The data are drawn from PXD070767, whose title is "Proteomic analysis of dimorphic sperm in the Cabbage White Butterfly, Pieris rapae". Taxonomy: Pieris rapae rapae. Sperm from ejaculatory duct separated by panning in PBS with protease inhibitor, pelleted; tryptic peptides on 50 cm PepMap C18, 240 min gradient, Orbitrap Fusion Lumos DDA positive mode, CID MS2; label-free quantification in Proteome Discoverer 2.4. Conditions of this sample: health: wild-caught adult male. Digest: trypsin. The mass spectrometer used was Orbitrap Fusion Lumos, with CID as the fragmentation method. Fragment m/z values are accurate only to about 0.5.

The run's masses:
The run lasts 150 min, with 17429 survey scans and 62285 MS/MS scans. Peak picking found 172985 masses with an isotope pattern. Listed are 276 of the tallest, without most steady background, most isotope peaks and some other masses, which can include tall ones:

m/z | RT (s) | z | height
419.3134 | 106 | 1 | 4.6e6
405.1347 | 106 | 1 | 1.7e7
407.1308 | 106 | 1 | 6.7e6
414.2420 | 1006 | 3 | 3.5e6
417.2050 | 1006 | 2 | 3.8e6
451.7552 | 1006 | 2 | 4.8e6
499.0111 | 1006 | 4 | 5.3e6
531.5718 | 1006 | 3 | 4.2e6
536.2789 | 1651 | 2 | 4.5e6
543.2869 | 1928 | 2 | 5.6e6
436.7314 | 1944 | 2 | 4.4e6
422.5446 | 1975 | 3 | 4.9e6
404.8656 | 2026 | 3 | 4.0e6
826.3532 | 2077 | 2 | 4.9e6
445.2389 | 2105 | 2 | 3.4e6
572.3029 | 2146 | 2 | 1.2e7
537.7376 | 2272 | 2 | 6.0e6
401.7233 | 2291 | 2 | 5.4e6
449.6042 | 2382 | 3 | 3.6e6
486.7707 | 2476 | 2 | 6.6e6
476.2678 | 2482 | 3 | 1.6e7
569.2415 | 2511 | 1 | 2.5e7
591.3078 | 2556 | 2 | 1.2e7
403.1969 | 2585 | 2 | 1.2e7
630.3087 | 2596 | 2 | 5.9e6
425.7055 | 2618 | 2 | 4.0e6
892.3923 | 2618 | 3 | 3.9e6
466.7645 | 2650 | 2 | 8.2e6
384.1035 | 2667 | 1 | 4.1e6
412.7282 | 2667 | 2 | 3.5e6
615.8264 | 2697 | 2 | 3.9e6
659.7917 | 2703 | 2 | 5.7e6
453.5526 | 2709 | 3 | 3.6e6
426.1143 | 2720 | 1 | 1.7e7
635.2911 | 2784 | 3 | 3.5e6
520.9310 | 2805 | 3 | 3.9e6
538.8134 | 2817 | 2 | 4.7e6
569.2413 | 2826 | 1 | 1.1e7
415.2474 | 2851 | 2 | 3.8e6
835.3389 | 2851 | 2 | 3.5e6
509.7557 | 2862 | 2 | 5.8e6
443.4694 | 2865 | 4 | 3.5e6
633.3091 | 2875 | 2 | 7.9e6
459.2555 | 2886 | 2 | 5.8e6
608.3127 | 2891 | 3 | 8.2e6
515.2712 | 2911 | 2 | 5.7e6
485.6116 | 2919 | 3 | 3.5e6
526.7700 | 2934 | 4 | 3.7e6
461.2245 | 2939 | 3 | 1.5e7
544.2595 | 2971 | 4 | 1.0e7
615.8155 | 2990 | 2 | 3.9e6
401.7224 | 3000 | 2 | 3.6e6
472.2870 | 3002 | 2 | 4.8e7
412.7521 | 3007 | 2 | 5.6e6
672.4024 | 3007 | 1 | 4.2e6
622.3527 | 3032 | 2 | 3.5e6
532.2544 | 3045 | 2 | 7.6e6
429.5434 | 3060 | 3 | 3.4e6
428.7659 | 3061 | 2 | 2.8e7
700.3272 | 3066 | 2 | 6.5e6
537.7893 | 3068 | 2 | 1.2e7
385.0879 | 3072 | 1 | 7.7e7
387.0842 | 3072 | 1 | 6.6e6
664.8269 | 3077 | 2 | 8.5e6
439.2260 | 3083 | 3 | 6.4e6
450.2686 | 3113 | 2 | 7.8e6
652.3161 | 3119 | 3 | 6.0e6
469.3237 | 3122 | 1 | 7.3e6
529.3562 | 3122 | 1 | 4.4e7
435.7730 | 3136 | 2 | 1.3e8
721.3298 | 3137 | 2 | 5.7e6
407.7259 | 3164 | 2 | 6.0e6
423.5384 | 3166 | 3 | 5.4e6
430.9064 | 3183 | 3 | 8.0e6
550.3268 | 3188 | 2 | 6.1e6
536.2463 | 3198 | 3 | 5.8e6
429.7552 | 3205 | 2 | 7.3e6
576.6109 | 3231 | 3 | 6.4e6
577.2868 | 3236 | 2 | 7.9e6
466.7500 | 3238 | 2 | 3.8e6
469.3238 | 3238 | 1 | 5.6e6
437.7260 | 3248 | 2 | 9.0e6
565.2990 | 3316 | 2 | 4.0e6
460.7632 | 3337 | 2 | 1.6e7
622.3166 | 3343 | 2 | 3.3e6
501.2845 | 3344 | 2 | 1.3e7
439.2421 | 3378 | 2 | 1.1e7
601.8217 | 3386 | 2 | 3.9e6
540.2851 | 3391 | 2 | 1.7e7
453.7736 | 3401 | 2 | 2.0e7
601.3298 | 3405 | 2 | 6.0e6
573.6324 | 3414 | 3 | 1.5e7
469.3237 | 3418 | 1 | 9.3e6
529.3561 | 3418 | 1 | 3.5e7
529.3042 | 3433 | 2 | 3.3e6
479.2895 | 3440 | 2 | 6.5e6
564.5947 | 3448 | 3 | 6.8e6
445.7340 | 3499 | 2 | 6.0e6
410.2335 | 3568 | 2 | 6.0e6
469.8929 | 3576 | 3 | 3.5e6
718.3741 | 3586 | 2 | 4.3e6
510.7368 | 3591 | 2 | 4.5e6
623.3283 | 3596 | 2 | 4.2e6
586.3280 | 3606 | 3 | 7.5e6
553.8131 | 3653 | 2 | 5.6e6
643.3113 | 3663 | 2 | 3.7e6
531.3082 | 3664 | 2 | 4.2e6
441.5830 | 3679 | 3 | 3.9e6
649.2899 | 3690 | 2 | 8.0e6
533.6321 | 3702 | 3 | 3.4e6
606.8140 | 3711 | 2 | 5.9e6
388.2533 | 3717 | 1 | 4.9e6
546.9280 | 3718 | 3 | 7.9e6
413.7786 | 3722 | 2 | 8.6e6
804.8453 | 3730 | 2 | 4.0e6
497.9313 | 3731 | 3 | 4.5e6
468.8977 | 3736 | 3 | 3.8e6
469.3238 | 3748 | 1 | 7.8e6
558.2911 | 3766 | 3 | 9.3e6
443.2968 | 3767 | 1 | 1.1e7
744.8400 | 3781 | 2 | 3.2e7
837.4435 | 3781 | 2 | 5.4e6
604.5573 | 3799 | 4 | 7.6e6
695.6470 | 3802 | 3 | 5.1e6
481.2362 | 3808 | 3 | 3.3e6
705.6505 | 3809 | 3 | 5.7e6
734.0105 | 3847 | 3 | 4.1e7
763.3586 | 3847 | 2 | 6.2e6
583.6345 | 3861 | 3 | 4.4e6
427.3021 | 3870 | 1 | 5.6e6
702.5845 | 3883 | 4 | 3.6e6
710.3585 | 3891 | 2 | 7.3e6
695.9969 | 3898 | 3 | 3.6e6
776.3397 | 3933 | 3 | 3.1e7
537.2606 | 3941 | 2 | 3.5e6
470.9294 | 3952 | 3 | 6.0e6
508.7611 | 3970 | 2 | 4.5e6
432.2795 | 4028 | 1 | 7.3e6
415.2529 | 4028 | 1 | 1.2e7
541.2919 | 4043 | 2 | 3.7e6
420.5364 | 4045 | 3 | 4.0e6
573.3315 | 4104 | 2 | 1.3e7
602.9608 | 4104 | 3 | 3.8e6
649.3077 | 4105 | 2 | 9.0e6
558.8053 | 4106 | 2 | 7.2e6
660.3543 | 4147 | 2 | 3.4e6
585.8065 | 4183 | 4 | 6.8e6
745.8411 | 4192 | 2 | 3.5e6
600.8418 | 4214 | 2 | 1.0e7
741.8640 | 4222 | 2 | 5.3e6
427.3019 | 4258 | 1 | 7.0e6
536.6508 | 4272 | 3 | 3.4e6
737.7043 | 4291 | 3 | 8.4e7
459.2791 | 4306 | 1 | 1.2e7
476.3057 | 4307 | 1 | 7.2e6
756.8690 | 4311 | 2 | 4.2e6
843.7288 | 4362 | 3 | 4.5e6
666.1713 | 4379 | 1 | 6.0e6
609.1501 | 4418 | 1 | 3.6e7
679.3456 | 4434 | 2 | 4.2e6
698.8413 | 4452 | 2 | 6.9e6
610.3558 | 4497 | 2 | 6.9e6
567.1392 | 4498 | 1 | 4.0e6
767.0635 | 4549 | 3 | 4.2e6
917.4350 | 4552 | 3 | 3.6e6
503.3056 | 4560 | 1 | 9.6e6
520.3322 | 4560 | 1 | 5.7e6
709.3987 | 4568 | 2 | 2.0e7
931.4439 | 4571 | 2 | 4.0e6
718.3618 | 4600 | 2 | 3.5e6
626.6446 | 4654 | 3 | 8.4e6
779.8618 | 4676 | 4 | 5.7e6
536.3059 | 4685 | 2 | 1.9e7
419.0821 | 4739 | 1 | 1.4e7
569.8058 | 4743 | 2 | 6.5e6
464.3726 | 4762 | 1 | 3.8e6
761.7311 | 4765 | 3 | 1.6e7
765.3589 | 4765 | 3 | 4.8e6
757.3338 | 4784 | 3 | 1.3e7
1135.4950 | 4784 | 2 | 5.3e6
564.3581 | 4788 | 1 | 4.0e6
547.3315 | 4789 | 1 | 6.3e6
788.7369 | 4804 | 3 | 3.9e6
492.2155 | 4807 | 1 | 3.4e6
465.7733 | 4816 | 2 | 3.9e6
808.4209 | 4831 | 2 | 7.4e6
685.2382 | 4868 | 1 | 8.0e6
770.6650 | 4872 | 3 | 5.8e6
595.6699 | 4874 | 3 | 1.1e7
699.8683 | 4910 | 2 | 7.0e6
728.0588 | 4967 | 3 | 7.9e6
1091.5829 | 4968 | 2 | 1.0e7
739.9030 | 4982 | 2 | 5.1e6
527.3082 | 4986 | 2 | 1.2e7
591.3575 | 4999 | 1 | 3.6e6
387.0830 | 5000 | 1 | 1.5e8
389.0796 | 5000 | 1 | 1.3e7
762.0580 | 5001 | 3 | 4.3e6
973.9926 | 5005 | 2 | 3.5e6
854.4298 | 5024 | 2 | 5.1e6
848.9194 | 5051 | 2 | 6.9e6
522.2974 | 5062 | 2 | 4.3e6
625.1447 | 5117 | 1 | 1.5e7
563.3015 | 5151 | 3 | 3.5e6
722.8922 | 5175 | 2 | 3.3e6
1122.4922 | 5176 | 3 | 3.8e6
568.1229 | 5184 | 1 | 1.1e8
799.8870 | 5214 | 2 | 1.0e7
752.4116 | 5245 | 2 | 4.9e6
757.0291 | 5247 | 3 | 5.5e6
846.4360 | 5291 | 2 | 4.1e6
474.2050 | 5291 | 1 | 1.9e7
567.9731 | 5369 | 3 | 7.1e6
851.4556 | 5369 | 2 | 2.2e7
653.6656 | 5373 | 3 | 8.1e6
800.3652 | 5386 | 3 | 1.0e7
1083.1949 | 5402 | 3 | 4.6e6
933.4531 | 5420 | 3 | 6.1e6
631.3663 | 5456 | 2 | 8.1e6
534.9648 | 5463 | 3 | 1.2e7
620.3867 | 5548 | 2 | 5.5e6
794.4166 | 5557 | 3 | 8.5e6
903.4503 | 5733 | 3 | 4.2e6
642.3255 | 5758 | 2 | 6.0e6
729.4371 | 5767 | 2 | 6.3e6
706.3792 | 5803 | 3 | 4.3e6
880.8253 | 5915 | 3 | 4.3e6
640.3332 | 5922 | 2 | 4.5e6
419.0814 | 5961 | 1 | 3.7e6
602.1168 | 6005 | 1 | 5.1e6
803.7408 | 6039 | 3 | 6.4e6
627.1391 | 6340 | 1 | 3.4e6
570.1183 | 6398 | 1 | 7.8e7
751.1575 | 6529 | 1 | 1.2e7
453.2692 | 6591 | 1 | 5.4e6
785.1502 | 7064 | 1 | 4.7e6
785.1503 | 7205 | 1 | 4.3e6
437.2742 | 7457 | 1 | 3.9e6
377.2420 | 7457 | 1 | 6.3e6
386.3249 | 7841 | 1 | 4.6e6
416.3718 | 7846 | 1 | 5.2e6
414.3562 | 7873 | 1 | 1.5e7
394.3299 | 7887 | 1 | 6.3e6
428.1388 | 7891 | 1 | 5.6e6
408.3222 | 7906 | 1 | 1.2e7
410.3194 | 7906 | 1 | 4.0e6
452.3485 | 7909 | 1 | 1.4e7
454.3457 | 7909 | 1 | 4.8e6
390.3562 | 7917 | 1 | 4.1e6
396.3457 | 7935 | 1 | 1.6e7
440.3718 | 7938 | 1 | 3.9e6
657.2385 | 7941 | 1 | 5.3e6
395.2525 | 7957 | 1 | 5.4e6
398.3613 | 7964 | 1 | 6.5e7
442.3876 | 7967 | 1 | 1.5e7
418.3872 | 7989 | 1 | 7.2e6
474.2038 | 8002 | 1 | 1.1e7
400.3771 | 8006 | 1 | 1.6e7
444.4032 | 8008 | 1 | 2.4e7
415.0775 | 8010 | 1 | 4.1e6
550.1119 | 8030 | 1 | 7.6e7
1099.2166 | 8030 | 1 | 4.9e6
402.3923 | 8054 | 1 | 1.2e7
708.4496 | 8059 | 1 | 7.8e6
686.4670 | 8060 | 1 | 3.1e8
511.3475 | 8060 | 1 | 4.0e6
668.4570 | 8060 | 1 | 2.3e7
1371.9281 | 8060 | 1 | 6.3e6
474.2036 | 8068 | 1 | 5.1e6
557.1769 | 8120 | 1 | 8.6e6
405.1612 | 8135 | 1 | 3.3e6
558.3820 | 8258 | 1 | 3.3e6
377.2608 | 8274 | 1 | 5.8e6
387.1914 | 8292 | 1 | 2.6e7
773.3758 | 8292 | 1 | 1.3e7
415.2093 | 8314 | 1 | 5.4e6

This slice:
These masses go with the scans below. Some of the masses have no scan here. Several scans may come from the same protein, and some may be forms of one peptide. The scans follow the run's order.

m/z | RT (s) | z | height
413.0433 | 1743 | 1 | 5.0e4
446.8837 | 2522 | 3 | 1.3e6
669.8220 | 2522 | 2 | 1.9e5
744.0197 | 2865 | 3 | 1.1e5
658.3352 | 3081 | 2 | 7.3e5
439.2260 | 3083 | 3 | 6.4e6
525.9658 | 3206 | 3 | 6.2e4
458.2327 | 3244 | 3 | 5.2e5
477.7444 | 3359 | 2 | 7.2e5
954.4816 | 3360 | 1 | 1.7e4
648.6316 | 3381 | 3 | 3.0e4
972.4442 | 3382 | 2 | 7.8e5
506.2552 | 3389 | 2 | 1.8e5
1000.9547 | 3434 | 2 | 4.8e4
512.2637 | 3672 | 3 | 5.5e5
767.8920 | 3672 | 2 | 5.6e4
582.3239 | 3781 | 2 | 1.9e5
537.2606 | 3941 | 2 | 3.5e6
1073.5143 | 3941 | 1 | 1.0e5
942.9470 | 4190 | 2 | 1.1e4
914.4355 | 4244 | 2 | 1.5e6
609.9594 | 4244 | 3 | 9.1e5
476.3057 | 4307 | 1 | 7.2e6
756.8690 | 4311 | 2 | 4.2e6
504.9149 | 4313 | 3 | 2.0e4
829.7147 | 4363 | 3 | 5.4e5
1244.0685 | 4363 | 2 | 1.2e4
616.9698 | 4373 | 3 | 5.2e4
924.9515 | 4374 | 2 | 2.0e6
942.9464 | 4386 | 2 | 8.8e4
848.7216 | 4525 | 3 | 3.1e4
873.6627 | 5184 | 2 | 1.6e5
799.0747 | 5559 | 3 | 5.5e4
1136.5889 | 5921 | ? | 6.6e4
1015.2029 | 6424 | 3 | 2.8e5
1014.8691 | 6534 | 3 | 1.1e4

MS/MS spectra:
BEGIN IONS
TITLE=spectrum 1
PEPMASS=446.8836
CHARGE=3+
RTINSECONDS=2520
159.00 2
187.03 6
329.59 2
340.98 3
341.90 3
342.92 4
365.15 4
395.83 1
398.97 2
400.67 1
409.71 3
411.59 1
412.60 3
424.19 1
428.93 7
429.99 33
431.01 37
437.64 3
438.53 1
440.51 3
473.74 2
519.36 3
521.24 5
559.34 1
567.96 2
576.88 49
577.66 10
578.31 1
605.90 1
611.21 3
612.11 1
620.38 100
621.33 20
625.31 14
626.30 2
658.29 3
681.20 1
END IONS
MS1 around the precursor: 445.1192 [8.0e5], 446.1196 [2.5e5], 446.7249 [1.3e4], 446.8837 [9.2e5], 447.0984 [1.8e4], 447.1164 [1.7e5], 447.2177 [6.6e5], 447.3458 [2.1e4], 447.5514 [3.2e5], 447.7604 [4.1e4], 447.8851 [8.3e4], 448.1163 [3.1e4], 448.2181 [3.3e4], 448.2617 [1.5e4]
Match: VSDKLDC[+57.0215]GVSMK
Reliability: very strong, 99%
Interpreted peaks: 365.15 (y3); 521.24 (y5); 519.36 (y9++); 576.88 (y10++); 620.38 (y11++); 187.03 (b2); 658.29 (b6); 409.71 (b7++); 611.21 (y11-H2O++); 429.99 (b4 or b8-NH3++)

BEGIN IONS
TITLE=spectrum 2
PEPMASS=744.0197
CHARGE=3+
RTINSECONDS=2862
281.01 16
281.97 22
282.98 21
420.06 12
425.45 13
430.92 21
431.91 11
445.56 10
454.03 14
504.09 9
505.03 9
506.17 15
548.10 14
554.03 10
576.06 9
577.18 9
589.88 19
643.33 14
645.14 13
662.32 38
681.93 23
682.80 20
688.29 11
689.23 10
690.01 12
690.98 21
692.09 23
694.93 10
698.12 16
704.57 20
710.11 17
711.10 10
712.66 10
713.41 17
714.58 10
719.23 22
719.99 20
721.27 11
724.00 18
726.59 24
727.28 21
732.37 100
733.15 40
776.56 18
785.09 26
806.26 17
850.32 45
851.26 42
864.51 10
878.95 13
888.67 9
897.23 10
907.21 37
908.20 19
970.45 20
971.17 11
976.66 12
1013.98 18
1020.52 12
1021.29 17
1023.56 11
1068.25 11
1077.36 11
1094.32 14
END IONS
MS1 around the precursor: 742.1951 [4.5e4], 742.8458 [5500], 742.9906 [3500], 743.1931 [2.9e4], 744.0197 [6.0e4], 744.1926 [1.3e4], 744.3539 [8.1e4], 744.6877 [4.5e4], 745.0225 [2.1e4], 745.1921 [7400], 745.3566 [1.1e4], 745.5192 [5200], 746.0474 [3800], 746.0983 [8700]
Match: unassigned

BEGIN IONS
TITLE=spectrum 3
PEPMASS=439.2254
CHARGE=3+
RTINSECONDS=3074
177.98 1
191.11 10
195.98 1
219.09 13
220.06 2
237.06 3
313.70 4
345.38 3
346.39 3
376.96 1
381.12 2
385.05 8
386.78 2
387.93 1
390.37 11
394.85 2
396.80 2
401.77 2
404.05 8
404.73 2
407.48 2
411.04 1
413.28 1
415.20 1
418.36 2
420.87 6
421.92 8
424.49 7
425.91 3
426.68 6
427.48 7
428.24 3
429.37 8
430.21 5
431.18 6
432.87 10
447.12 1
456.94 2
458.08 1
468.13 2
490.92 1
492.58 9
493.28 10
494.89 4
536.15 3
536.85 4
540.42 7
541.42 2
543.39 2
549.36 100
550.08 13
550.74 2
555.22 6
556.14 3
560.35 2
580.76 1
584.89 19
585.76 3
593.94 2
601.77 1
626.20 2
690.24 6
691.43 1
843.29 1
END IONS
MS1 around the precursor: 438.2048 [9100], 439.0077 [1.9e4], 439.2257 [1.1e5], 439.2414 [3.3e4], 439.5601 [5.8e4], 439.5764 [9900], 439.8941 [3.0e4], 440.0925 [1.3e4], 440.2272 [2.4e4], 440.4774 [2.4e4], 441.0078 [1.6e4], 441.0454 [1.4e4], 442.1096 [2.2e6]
Match: FALDQDASLHAK
Reliability: very strong, 99%
Interpreted peaks: 468.13 (y4); 555.22 (y5); 313.70 (y6++); 492.58 (y9++); 549.36 (y10++); 584.89 (y11++); 390.37 (y11+++); 219.09 (b2); 690.24 (b6); 550.08 (b10++); 191.11 (a2); 691.43 (b6 isotope)

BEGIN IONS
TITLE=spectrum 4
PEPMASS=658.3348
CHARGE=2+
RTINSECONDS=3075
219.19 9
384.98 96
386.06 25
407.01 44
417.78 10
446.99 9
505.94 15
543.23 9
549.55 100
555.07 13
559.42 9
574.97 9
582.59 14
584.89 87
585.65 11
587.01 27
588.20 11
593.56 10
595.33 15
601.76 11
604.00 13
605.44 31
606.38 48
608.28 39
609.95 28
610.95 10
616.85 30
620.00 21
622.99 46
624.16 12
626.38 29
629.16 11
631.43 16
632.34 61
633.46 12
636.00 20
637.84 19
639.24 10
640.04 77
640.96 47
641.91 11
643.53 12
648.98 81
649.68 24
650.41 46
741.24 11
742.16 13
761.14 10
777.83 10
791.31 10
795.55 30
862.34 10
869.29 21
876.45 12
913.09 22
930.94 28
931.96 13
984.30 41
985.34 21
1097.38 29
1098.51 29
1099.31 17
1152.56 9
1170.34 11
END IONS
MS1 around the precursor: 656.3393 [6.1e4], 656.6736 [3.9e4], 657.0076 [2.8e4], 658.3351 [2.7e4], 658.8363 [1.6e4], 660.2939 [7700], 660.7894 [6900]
The same neutral mass as scan 3, in a different charge state and at about the same time. Recurring here: scan 3's b2, y5 and y11++.
Match: FALDQDASLHAK
Reliability: very strong, 99%
Interpreted peaks: 555.07 (y5); 626.38 (y6); 741.24 (y7); 869.29 (y8); 984.30 (y9); 1097.38 (y10); 584.89 (y11++); 219.19 (b2); 446.99 (b4); 761.14 (b7); 1098.51 (b10); 549.55 (y10++ or b10++); 648.98 (precursor-H2O++); 985.34 (y9 isotope); 1099.31 (b10 isotope)

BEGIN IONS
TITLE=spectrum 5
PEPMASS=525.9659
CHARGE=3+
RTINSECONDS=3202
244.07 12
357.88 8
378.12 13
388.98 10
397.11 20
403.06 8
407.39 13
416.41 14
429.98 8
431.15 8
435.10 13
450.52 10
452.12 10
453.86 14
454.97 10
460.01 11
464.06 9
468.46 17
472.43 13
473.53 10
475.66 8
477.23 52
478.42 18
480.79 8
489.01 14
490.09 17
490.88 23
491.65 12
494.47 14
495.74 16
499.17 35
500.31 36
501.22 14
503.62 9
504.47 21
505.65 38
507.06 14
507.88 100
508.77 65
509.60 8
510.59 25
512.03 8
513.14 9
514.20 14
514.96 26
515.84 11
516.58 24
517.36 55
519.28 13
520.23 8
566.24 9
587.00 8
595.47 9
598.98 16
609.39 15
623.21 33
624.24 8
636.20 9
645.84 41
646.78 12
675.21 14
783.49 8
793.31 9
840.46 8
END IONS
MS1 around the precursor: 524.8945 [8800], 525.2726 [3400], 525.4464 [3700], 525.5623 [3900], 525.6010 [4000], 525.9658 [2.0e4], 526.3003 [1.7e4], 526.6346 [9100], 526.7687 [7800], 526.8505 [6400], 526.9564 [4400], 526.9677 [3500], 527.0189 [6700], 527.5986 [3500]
Match: INNKSLIGLGYQQK
Reliability: weak, 55%
Interpreted peaks: 403.06 (y3); 566.24 (y4); 623.21 (y5); 793.31 (y7); 453.86 (y8++); 510.59 (y9++); 675.21 (y12++); 783.49 (b7); 840.46 (b8); 477.23 (b9++); 505.65 (b10++); 624.24 (y5 isotope)

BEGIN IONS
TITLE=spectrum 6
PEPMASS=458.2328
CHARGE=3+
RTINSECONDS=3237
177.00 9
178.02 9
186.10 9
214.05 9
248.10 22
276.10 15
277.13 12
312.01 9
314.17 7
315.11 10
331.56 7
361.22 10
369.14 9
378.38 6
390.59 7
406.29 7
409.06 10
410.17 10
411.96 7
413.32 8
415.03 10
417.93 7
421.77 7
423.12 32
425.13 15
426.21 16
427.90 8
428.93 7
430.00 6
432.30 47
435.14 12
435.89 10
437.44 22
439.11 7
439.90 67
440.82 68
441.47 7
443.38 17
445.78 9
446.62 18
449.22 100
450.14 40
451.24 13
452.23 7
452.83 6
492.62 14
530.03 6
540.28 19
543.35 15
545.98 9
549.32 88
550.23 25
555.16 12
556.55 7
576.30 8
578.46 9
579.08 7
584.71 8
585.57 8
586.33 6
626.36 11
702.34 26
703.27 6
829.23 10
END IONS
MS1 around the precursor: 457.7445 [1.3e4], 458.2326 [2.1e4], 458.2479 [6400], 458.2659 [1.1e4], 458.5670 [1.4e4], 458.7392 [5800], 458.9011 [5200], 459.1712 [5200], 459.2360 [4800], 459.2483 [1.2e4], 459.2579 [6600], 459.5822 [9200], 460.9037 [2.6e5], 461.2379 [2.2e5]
Against scan 4, this peptide measures about 57.02 Da heavier. Recurring here: that scan's y5, y6 and y11++. Shifted by that mass: scan 4's b2 to 276.10.
Match: [+57.0215]-FALDQDASLHAK
Reliability: moderate, 80%
Interpreted peaks: 555.16 (y5); 626.36 (y6); 435.14 (y8++); 492.62 (y9++); 549.32 (y10++); 584.71 (y11++); 276.10 (b2); 578.46 (b10++); 177.00 (a1); 361.22 (a3); 248.10 (a2 or y7+++)

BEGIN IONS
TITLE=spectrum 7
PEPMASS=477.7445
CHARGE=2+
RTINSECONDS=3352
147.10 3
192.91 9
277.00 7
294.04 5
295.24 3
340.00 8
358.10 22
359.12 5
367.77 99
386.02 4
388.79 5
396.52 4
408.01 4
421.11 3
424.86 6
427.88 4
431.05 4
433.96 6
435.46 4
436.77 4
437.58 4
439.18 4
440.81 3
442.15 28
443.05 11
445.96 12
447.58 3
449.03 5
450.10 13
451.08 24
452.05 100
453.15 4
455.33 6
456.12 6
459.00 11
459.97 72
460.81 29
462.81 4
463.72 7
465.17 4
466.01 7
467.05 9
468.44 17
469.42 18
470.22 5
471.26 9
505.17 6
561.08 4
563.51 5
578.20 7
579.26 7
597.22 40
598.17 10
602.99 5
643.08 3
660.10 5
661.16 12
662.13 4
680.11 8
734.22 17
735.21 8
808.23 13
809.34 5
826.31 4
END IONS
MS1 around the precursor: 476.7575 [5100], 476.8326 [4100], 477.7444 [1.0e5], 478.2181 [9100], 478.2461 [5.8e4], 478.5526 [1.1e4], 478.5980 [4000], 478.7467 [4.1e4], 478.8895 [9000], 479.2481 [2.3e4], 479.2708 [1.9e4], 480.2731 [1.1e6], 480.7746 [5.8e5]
Match: GYHFGVFK
Reliability: very strong, 99%
Interpreted peaks: 147.10 (y1); 294.04 (y2); 450.10 (y4); 597.22 (y5); 734.22 (y6); 367.77 (y6++); 358.10 (b3); 505.17 (b4); 661.16 (b6); 808.23 (b7); 277.00 (y2-NH3); 340.00 (b3-H2O); 643.08 (b6-H2O); 192.91 (a2); 468.44 (precursor-H2O++); 359.12 (b3 isotope); 598.17 (y5 isotope); 662.13 (b6 isotope); 735.21 (y6 isotope); 809.34 (b7 isotope)

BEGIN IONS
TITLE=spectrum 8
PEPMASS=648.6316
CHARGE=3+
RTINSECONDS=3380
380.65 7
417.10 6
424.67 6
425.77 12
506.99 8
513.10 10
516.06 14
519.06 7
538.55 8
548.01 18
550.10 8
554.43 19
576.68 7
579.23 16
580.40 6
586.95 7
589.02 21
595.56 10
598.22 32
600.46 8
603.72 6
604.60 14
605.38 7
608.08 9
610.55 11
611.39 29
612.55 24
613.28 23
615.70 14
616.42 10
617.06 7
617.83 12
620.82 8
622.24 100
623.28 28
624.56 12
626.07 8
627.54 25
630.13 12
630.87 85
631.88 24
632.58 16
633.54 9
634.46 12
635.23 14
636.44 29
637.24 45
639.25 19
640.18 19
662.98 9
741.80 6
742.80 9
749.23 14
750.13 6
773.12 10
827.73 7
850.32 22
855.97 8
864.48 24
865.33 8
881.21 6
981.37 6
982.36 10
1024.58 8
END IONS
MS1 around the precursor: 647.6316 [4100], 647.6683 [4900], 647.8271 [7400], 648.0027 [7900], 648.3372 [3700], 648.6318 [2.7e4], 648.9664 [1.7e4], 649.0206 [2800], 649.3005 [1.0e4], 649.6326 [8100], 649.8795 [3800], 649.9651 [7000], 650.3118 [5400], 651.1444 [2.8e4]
Match: SESGVEFTSGITSNQESGK
Reliability: strong, 90%
Interpreted peaks: 749.23 (y7); 850.32 (y8); 425.77 (y8++); 554.43 (y11++); 604.60 (y12++); 742.80 (y14++); 864.48 (y17++); 589.02 (b6); 981.37 (b10); 598.22 (b12++); 548.01 (y5 or b11++); 750.13 (y7 isotope)

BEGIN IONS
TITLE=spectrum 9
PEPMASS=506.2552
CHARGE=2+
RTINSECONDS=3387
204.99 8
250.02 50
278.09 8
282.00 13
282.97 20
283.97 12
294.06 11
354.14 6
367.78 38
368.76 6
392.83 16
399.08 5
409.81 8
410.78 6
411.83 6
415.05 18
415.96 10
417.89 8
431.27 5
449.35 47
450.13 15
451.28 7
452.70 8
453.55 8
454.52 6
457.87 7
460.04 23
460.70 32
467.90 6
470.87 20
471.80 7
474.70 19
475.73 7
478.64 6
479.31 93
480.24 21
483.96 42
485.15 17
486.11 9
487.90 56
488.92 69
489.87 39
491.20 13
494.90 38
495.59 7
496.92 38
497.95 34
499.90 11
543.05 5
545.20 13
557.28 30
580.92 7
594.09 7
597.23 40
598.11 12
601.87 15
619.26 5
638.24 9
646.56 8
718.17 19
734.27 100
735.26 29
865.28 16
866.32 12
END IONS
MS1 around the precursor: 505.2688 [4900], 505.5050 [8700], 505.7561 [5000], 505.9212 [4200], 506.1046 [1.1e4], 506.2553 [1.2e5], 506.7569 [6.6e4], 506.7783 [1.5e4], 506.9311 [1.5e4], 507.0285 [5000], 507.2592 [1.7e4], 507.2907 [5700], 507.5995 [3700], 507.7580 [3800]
Compared with scan 7, this peptide measures about 57.02 Da heavier. Shared peaks include scan 7's y2, y4, y5, y6 and y6++. Shifted by that mass: scan 7's b3 to 415.05, b6 to 718.17, b7 to 865.28.
Match: [+57.0215]-GYHFGVFK
Reliability: moderate, 75%
Interpreted peaks: 294.06 (y2); 450.13 (y4); 597.23 (y5); 734.27 (y6); 367.78 (y6++); 449.35 (y7++); 278.09 (b2); 415.05 (b3); 619.26 (b5); 718.17 (b6); 865.28 (b7); 250.02 (a2); 496.92 (precursor-H2O++); 598.11 (y5 isotope); 735.26 (y6 isotope)

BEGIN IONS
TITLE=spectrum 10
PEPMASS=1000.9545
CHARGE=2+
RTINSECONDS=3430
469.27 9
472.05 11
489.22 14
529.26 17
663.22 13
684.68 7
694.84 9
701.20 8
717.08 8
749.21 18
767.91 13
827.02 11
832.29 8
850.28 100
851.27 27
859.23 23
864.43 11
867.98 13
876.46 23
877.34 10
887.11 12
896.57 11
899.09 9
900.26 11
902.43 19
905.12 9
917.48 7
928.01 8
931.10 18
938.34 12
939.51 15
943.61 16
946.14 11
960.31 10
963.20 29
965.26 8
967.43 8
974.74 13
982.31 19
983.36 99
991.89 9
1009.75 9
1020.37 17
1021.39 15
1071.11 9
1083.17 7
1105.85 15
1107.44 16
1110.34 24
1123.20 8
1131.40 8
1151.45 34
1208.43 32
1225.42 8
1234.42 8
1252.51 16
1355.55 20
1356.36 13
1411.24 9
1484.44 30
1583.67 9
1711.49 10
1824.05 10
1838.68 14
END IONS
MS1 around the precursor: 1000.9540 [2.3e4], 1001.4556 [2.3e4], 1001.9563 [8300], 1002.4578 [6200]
Compared with scan 8, the neutral mass is about 57.02 Da heavier. The peaks in common include that scan's y7, y8 and y17++.
Match: [+57.0215]-SESGVEFTSGITSNQESGK
Reliability: moderate, 70%
Interpreted peaks: 749.21 (y7); 850.28 (y8); 1020.37 (y10); 1107.44 (y11); 1208.43 (y12); 1355.55 (y13); 1484.44 (y14); 1583.67 (y15); 864.43 (y17++); 1151.45 (b11); 1252.51 (b12); 832.29 (y8-H2O); 1234.42 (b12-H2O); 489.22 (a5); 991.89 (precursor-H2O++); 851.27 (y8 isotope); 1356.36 (y13 isotope)

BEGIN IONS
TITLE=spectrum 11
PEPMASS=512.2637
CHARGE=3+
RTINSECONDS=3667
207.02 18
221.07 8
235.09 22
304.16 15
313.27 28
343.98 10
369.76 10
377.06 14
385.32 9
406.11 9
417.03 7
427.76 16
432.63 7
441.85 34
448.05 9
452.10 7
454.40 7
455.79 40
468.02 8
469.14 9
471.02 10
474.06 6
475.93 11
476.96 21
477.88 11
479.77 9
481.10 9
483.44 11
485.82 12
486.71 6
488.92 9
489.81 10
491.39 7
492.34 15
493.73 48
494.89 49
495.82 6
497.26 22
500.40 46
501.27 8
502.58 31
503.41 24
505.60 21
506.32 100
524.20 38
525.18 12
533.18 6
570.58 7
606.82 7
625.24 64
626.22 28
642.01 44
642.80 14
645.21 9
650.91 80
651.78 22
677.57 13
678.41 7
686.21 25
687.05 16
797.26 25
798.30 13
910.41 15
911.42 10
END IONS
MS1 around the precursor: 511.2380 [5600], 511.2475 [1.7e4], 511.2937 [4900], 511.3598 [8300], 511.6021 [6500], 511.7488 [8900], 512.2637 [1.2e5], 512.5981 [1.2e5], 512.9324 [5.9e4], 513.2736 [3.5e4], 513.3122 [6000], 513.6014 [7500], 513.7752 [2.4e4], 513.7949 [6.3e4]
Match: YAVKDYGLTFTEK
Reliability: very strong, 99%
Interpreted peaks: 377.06 (y3); 524.20 (y4); 625.24 (y5); 313.27 (y5++); 369.76 (y6++); 479.77 (y8++); 650.91 (y11++); 235.09 (b2); 797.26 (b7); 910.41 (b8); 455.79 (b8++); 497.26 (b9-H2O++); 207.02 (a2); 525.18 (y4 isotope); 626.22 (y5 isotope); 798.30 (b7 isotope); 911.42 (b8 isotope)

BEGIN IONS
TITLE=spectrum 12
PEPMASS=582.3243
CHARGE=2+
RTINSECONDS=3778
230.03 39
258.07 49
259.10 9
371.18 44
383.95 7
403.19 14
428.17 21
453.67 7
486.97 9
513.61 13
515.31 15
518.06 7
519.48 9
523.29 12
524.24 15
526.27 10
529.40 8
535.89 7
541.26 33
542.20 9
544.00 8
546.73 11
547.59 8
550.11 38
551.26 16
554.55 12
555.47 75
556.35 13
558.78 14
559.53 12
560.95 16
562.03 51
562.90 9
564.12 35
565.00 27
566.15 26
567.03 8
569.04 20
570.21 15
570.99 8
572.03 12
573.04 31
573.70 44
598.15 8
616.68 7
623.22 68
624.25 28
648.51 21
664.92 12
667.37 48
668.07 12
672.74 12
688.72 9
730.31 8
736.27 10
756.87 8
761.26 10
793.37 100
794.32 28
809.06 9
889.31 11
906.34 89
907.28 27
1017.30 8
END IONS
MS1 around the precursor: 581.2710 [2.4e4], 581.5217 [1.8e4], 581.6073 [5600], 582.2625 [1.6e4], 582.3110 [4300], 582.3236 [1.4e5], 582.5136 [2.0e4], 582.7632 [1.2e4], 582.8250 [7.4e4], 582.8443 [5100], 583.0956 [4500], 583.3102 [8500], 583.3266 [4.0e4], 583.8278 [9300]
Match: [+57.0215]-SLIGLGYQQK
Reliability: weak, 60%
Interpreted peaks: 403.19 (y3); 623.22 (y5); 736.27 (y6); 793.37 (y7); 906.34 (y8); 453.67 (y8++); 258.07 (b2); 371.18 (b3); 428.17 (b4); 541.26 (b5); 598.15 (b6); 761.26 (b7); 889.31 (b8); 523.29 (b5-H2O); 230.03 (a2); 573.70 (precursor-H2O++); 542.20 (b5 isotope); 624.25 (y5 isotope); 794.32 (y7 isotope); 907.28 (y8 isotope)

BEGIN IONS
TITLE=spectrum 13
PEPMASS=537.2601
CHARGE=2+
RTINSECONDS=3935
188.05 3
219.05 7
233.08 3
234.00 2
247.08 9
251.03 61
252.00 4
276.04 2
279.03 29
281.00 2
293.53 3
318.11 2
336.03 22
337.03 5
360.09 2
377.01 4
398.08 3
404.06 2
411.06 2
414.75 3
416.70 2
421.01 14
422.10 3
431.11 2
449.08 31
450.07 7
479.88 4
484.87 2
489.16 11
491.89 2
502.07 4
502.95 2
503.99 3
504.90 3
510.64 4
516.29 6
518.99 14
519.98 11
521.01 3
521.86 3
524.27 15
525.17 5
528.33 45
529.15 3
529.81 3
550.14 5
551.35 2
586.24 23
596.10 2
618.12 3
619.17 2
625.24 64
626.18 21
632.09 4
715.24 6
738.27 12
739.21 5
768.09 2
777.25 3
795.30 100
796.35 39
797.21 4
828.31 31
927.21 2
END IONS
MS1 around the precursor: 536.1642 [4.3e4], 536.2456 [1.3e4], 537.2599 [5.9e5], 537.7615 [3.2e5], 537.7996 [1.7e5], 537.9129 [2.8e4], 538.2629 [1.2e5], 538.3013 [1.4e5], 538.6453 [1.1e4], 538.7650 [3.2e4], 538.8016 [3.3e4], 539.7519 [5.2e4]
Against scan 11, the neutral mass is about 461.26 Da lighter. Recurring here: scan 11's y3, y4 and y5. Shifted by that mass: that scan's b7 to 336.03 (b3 here), b8 to 449.08 (b4 here).
Match: DYGLTFTEK
Reliability: very strong, 99%
Interpreted peaks: 276.04 (y2); 377.01 (y3); 524.27 (y4); 625.24 (y5); 738.27 (y6); 795.30 (y7); 398.08 (y7++); 279.03 (b2); 336.03 (b3); 449.08 (b4); 550.14 (b5); 777.25 (y7-H2O); 431.11 (b4-H2O); 251.03 (a2); 528.33 (precursor-H2O++); 450.07 (b4 isotope); 525.17 (y4 isotope); 626.18 (y5 isotope); 739.21 (y6 isotope); 796.35 (y7 isotope)

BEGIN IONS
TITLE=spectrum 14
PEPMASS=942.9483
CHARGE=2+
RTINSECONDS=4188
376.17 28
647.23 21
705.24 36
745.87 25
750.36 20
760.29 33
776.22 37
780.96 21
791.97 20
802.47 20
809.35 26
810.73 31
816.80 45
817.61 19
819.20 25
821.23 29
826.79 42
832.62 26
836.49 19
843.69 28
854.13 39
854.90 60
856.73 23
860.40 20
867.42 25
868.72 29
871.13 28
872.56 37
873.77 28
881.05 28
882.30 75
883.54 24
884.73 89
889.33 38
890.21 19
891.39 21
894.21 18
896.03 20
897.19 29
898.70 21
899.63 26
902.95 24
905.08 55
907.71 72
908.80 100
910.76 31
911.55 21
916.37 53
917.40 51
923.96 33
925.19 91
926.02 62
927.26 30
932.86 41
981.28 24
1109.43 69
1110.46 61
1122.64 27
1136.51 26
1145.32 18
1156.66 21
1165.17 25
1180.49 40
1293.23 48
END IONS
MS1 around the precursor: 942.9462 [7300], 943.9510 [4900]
Match: [+57.0215]-YQGWLAGANTQFDTQK
Reliability: very weak, 35%
Interpreted peaks: 376.17 (y3); 867.42 (y7); 981.28 (y8); 1109.43 (y10); 1180.49 (y11); 647.23 (y12++); 705.24 (b5); 776.22 (b6); 1110.46 (y10 isotope)

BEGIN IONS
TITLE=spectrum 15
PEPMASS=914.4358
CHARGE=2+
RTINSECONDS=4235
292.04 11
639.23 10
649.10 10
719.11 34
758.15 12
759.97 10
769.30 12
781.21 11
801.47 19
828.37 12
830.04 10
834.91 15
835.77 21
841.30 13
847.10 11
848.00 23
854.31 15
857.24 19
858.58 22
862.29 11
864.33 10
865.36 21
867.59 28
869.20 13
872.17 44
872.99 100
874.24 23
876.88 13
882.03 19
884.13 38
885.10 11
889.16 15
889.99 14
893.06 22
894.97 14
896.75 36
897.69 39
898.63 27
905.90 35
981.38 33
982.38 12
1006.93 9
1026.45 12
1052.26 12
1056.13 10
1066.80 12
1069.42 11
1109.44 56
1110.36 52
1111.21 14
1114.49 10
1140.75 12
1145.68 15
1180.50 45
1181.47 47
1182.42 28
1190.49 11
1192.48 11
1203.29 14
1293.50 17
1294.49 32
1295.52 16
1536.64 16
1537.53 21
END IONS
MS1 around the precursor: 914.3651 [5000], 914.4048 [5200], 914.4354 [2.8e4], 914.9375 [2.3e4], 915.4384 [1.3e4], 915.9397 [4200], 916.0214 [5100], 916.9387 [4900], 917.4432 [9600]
Match: YQGWLAGANTQFDTQK
Reliability: very strong, 99%
Interpreted peaks: 981.38 (y8); 1109.44 (y10); 1180.50 (y11); 1293.50 (y12); 1536.64 (y14); 292.04 (b2); 719.11 (b6); 1190.49 (b11); 982.38 (y8 isotope)

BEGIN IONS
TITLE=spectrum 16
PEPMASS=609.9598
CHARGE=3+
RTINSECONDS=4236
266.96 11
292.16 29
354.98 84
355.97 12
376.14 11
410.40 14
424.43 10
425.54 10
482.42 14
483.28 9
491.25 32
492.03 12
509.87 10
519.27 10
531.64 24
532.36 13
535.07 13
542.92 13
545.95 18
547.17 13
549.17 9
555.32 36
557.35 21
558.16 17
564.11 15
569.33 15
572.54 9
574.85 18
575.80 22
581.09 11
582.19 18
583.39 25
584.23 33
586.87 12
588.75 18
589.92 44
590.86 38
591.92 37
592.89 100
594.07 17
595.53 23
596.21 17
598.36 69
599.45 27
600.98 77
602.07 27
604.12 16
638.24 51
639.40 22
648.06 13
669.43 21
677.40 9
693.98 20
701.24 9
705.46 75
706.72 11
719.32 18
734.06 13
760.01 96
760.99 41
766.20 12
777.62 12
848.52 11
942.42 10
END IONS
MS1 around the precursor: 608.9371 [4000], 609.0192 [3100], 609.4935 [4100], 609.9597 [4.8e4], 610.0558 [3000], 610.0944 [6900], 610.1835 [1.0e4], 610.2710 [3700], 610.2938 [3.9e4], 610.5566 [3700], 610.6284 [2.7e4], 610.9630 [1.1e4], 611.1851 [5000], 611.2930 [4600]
Match: YQGWLAGANTQFDTQK
Reliability: very strong, 99%
Interpreted peaks: 376.14 (y3); 491.25 (y4); 638.24 (y5); 766.20 (y6); 555.32 (y10++); 292.16 (b2); 719.32 (b6); 424.43 (b8++); 669.43 (b12++); 777.62 (b14++); 604.12 (precursor-H2O+++); 639.40 (y5 isotope)

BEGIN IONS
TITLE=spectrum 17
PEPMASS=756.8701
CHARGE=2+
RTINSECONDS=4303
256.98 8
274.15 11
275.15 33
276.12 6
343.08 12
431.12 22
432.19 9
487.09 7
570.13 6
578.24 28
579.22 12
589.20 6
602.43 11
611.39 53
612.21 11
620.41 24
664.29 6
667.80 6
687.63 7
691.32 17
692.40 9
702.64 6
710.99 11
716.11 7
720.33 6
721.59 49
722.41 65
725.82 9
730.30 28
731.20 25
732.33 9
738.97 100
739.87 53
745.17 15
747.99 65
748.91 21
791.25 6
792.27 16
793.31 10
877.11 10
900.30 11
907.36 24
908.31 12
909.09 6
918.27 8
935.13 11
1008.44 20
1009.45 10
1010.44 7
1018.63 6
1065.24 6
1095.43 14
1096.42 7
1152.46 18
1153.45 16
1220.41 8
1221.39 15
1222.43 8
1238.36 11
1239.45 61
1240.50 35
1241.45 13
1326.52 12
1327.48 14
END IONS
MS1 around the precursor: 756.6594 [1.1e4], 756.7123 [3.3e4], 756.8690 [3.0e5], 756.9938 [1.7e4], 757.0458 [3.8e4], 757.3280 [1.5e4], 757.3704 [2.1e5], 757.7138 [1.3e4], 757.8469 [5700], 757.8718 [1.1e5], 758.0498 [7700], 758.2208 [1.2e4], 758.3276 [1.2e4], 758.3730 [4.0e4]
Match: WSSGSTDTLFGVGAK
Reliability: very strong, 99%
Interpreted peaks: 275.15 (y3); 431.12 (y5); 578.24 (y6); 691.32 (y7); 792.27 (y8); 907.36 (y9); 1008.44 (y10); 1095.43 (y11); 1152.46 (y12); 1239.45 (y13); 620.41 (y13++); 1326.52 (y14); 1238.36 (b12); 611.39 (y13-H2O++); 343.08 (b3-H2O); 487.09 (b5-H2O); 589.20 (b6-NH3); 918.27 (b9-NH3); 1220.41 (b12-H2O); 1221.39 (y13-H2O or b12-NH3); 747.99 (precursor-H2O++); 579.22 (y6 isotope); 692.40 (y7 isotope); 793.31 (y8 isotope); 908.31 (y9 isotope); 1009.45 (y10 isotope); 1096.42 (y11 isotope); 1153.45 (y12 isotope); 1240.50 (y13 isotope)

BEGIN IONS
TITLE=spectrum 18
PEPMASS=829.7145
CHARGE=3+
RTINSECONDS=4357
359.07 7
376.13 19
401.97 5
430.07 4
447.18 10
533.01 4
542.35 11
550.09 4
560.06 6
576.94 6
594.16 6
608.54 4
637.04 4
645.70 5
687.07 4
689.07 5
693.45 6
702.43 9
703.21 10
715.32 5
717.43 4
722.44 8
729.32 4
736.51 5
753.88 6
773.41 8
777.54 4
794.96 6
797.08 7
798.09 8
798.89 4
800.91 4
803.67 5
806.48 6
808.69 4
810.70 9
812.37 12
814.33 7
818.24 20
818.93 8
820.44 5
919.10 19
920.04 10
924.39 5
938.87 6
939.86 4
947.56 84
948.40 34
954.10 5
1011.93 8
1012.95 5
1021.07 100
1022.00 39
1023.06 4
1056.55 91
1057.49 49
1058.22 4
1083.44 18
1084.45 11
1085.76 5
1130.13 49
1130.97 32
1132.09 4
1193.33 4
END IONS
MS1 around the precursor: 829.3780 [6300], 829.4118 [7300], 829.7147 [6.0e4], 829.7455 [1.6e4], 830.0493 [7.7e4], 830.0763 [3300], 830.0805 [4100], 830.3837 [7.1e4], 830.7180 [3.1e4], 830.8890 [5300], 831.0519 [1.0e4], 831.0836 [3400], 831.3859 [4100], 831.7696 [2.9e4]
Match: NNFAFGYQTNDFALHTNVDNGK
Reliability: strong, 90%
Interpreted peaks: 608.54 (y11++); 773.41 (y14++); 919.10 (y16++); 947.56 (y17++); 1021.07 (y18++); 1056.55 (y19++); 1130.13 (y20++); 376.13 (b3); 447.18 (b4); 594.16 (b5); 814.33 (b7); 729.32 (y7-H2O); 924.39 (b8-H2O)

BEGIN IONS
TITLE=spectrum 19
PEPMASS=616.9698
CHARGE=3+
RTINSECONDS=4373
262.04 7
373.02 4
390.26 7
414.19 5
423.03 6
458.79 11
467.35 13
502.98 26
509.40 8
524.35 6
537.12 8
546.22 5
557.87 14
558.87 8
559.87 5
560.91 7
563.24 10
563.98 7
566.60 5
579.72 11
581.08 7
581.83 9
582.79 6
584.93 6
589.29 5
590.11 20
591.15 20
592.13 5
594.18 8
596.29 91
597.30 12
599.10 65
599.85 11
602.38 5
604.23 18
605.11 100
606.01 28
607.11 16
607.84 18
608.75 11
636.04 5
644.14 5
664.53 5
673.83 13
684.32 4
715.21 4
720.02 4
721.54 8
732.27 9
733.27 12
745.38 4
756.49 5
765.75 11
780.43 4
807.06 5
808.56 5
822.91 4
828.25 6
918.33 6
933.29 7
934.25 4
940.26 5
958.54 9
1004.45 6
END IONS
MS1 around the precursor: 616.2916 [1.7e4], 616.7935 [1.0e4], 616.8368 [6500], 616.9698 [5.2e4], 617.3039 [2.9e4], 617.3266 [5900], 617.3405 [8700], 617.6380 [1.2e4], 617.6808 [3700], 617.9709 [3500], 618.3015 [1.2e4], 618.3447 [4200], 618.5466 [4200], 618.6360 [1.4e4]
Match: WNTDNTLATDITIQDK
Reliability: strong, 90%
Interpreted peaks: 262.04 (y2); 390.26 (y3); 604.23 (y5); 933.29 (y8); 467.35 (y8++); 1004.45 (y9); 732.27 (b6); 673.83 (b12++); 828.25 (b7-NH3); 557.87 (b10-H2O++); 721.54 (b13-H2O++); 502.98 (y9++ or y4); 934.25 (y8 isotope)

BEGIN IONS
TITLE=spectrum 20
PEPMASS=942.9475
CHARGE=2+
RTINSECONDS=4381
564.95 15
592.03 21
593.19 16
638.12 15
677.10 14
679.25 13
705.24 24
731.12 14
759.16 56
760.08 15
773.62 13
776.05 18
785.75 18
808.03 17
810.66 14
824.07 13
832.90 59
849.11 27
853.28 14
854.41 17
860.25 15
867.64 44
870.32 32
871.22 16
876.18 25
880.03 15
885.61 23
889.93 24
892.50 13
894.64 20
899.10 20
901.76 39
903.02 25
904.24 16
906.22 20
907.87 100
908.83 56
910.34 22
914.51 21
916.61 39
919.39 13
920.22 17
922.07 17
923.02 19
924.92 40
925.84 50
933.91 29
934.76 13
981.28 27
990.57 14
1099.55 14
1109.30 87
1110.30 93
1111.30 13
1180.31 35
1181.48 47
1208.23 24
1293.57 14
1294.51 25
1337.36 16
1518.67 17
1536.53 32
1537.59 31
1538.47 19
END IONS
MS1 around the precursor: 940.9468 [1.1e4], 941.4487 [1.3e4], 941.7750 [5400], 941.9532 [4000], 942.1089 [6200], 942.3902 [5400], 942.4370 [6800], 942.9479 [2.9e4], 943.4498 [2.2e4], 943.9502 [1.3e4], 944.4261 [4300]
Compared with scan 15, this peptide measures about 57.02 Da heavier. Shared peaks include that scan's y8, y10, y11, y12 and y14. Shifted by that mass: scan 15's b6 to 776.05.
Match: [+57.0215]-YQGWLAGANTQFDTQK
Reliability: weak, 55%
Interpreted peaks: 638.12 (y5); 981.28 (y8); 1109.30 (y10); 1180.31 (y11); 1293.57 (y12); 1536.53 (y14); 832.90 (y15++); 592.03 (b4); 705.24 (b5); 776.05 (b6); 759.16 (b6-NH3); 677.10 (a5); 933.91 (precursor-H2O++); 760.08 (b6-NH3 isotope); 1537.59 (y14 isotope)

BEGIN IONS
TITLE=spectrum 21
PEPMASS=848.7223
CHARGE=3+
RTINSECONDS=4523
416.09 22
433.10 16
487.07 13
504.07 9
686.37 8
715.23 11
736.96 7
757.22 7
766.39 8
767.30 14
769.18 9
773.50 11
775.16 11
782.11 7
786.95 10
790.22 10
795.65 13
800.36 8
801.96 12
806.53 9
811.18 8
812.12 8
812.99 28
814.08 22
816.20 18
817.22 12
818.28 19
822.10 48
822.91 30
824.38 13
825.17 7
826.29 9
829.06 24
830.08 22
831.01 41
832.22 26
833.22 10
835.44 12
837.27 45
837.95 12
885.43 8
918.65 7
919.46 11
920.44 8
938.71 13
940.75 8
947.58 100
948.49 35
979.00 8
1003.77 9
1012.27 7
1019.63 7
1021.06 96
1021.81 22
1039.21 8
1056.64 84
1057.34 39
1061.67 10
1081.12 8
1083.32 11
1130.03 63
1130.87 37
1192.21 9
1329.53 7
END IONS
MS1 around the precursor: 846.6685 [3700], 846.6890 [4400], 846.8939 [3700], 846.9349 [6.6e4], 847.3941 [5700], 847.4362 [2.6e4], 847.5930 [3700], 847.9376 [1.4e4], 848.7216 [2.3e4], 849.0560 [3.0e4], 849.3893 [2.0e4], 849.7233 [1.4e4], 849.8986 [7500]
Match: not identified

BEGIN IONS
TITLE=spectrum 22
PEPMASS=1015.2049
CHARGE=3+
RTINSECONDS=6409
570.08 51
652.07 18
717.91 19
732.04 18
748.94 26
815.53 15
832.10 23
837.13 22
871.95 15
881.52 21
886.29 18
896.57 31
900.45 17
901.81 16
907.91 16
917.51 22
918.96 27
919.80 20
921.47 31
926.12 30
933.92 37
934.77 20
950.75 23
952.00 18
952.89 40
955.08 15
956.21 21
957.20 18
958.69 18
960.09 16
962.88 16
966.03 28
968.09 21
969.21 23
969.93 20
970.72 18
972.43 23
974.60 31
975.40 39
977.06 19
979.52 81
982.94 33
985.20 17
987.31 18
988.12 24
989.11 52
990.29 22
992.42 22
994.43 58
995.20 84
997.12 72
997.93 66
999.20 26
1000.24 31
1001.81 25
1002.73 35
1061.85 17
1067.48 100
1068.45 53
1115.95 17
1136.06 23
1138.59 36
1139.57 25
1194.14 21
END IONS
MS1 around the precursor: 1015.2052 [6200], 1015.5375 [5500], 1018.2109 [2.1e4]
Match: TSFANETVAVNTNVDLDLAGPVVDVAAVLK selected as M+1
Reliability: weak, 60%
Interpreted peaks: 1067.48 (y11); 1138.59 (y12); 955.08 (y19++); 1061.85 (y21++); 921.47 (b9); 896.57 (b17++); 952.89 (b18++); 979.52 (b19-H2O++); 1068.45 (y11 isotope); 1139.57 (y12 isotope)

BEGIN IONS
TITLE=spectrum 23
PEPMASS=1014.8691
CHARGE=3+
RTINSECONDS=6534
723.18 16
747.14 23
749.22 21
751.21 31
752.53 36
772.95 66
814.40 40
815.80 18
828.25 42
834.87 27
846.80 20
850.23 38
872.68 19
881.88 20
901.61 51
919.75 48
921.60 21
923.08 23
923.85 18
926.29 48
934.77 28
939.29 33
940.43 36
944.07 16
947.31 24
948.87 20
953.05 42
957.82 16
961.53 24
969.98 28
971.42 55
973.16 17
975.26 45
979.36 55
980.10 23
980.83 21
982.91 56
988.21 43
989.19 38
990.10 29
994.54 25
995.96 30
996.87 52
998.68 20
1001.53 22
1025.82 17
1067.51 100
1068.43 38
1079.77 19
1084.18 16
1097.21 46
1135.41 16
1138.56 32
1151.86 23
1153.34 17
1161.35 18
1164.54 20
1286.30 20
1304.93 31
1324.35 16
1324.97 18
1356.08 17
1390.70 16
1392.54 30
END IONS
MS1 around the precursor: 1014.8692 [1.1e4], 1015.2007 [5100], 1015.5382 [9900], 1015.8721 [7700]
Match: TSFANETVAVNTNVDLDLAGPVVDVAAVLK
Reliability: weak, 60%
Interpreted peaks: 814.40 (y8); 1067.51 (y11); 1138.56 (y12); 1097.21 (y22++); 751.21 (b7); 850.23 (b8); 953.05 (b18++); 988.21 (b19++); 1164.54 (b23++); 1392.54 (b28++); 979.36 (b19-H2O++); 723.18 (a7); 1068.43 (y11 isotope)

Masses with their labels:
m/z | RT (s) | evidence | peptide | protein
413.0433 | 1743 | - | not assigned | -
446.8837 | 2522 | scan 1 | VSDKLDC[+57.0215]GVSMK | Voltage-dependent anion-selective channel protein 3 (A0A821QYU7)
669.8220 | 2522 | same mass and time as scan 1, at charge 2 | VSDKLDC[+57.0215]GVSMK | Voltage-dependent anion-selective channel protein 3 (A0A821QYU7)
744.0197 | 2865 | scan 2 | not assigned | -
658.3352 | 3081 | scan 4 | FALDQDASLHAK | Voltage-dependent anion-selective channel protein 3 (A0A821QYU7)
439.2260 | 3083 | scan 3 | FALDQDASLHAK | Voltage-dependent anion-selective channel protein 3 (A0A821QYU7)
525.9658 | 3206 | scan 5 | INNKSLIGLGYQQK (uncertain) | Voltage-dependent anion-selective channel protein 3 (A0A821QYU7), if the peptide is right
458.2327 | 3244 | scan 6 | [+57.0215]-FALDQDASLHAK (uncertain) | Voltage-dependent anion-selective channel protein 3 (A0A821QYU7), if the peptide is right
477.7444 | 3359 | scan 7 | GYHFGVFK | Voltage-dependent anion-selective channel protein 3 (A0A821QYU7)
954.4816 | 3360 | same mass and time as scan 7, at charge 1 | GYHFGVFK | Voltage-dependent anion-selective channel protein 3 (A0A821QYU7)
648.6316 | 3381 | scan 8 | SESGVEFTSGITSNQESGK | Voltage-dependent anion-selective channel protein 3 (A0A821QYU7)
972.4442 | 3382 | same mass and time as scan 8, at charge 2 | SESGVEFTSGITSNQESGK | Voltage-dependent anion-selective channel protein 3 (A0A821QYU7)
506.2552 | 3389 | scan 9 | [+57.0215]-GYHFGVFK (uncertain) | Voltage-dependent anion-selective channel protein 3 (A0A821QYU7), if the peptide is right
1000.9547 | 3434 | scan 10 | [+57.0215]-SESGVEFTSGITSNQESGK (uncertain) | Voltage-dependent anion-selective channel protein 3 (A0A821QYU7), if the peptide is right
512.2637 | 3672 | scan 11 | YAVKDYGLTFTEK | Voltage-dependent anion-selective channel protein 3 (A0A821QYU7)
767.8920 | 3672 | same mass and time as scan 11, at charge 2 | YAVKDYGLTFTEK | Voltage-dependent anion-selective channel protein 3 (A0A821QYU7)
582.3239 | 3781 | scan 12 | [+57.0215]-SLIGLGYQQK (uncertain) | Voltage-dependent anion-selective channel protein 3 (A0A821QYU7), if the peptide is right
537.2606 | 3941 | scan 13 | DYGLTFTEK | Voltage-dependent anion-selective channel protein 3 (A0A821QYU7)
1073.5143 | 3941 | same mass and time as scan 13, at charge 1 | DYGLTFTEK | Voltage-dependent anion-selective channel protein 3 (A0A821QYU7)
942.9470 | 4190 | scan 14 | [+57.0215]-YQGWLAGANTQFDTQK (only a guess) | Voltage-dependent anion-selective channel protein 3 (A0A821QYU7), if the peptide is right
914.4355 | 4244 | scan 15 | YQGWLAGANTQFDTQK | Voltage-dependent anion-selective channel protein 3 (A0A821QYU7)
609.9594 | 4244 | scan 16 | YQGWLAGANTQFDTQK | Voltage-dependent anion-selective channel protein 3 (A0A821QYU7)
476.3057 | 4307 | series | probably a PEG-type polymer or detergent, one of a series with steps of C2H4O | -
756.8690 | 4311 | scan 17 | WSSGSTDTLFGVGAK | Voltage-dependent anion-selective channel protein 3 (A0A821QYU7)
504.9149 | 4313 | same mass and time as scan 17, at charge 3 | WSSGSTDTLFGVGAK | Voltage-dependent anion-selective channel protein 3 (A0A821QYU7)
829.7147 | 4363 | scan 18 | NNFAFGYQTNDFALHTNVDNGK | Voltage-dependent anion-selective channel protein 3 (A0A821QYU7)
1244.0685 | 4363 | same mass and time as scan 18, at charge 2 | NNFAFGYQTNDFALHTNVDNGK | Voltage-dependent anion-selective channel protein 3 (A0A821QYU7)
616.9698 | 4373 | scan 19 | WNTDNTLATDITIQDK | Voltage-dependent anion-selective channel protein 3 (A0A821QYU7)
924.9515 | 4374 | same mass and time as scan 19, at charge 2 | WNTDNTLATDITIQDK | Voltage-dependent anion-selective channel protein 3 (A0A821QYU7)
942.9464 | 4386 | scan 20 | [+57.0215]-YQGWLAGANTQFDTQK (uncertain) | Voltage-dependent anion-selective channel protein 3 (A0A821QYU7), if the peptide is right
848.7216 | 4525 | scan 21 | not assigned | -
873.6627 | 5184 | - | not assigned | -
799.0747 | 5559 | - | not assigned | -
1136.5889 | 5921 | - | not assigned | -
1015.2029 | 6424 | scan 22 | TSFANETVAVNTNVDLDLAGPVVDVAAVLK selected as M+1 (uncertain) | Voltage-dependent anion-selective channel protein 3 (A0A821QYU7), if the peptide is right
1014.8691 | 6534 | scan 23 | TSFANETVAVNTNVDLDLAGPVVDVAAVLK (uncertain) | Voltage-dependent anion-selective channel protein 3 (A0A821QYU7), if the peptide is right

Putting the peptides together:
- Scans 1, 3, 4, 7, 8, 11, 13, 15, 16, 17, 18 and 19: 10 peptides of Voltage-dependent anion-selective channel protein 3 (PMACD_LOCUS5156, A0A821QYU7, Pieris macdunnoughi). These scans cover residues 20-27, 34-52, 61-89, 145-160, 166-187 and 197-235 of its 282 residues. Scans 5, 6, 9, 10, 12, 14, 20, 22 and 23 may belong here too.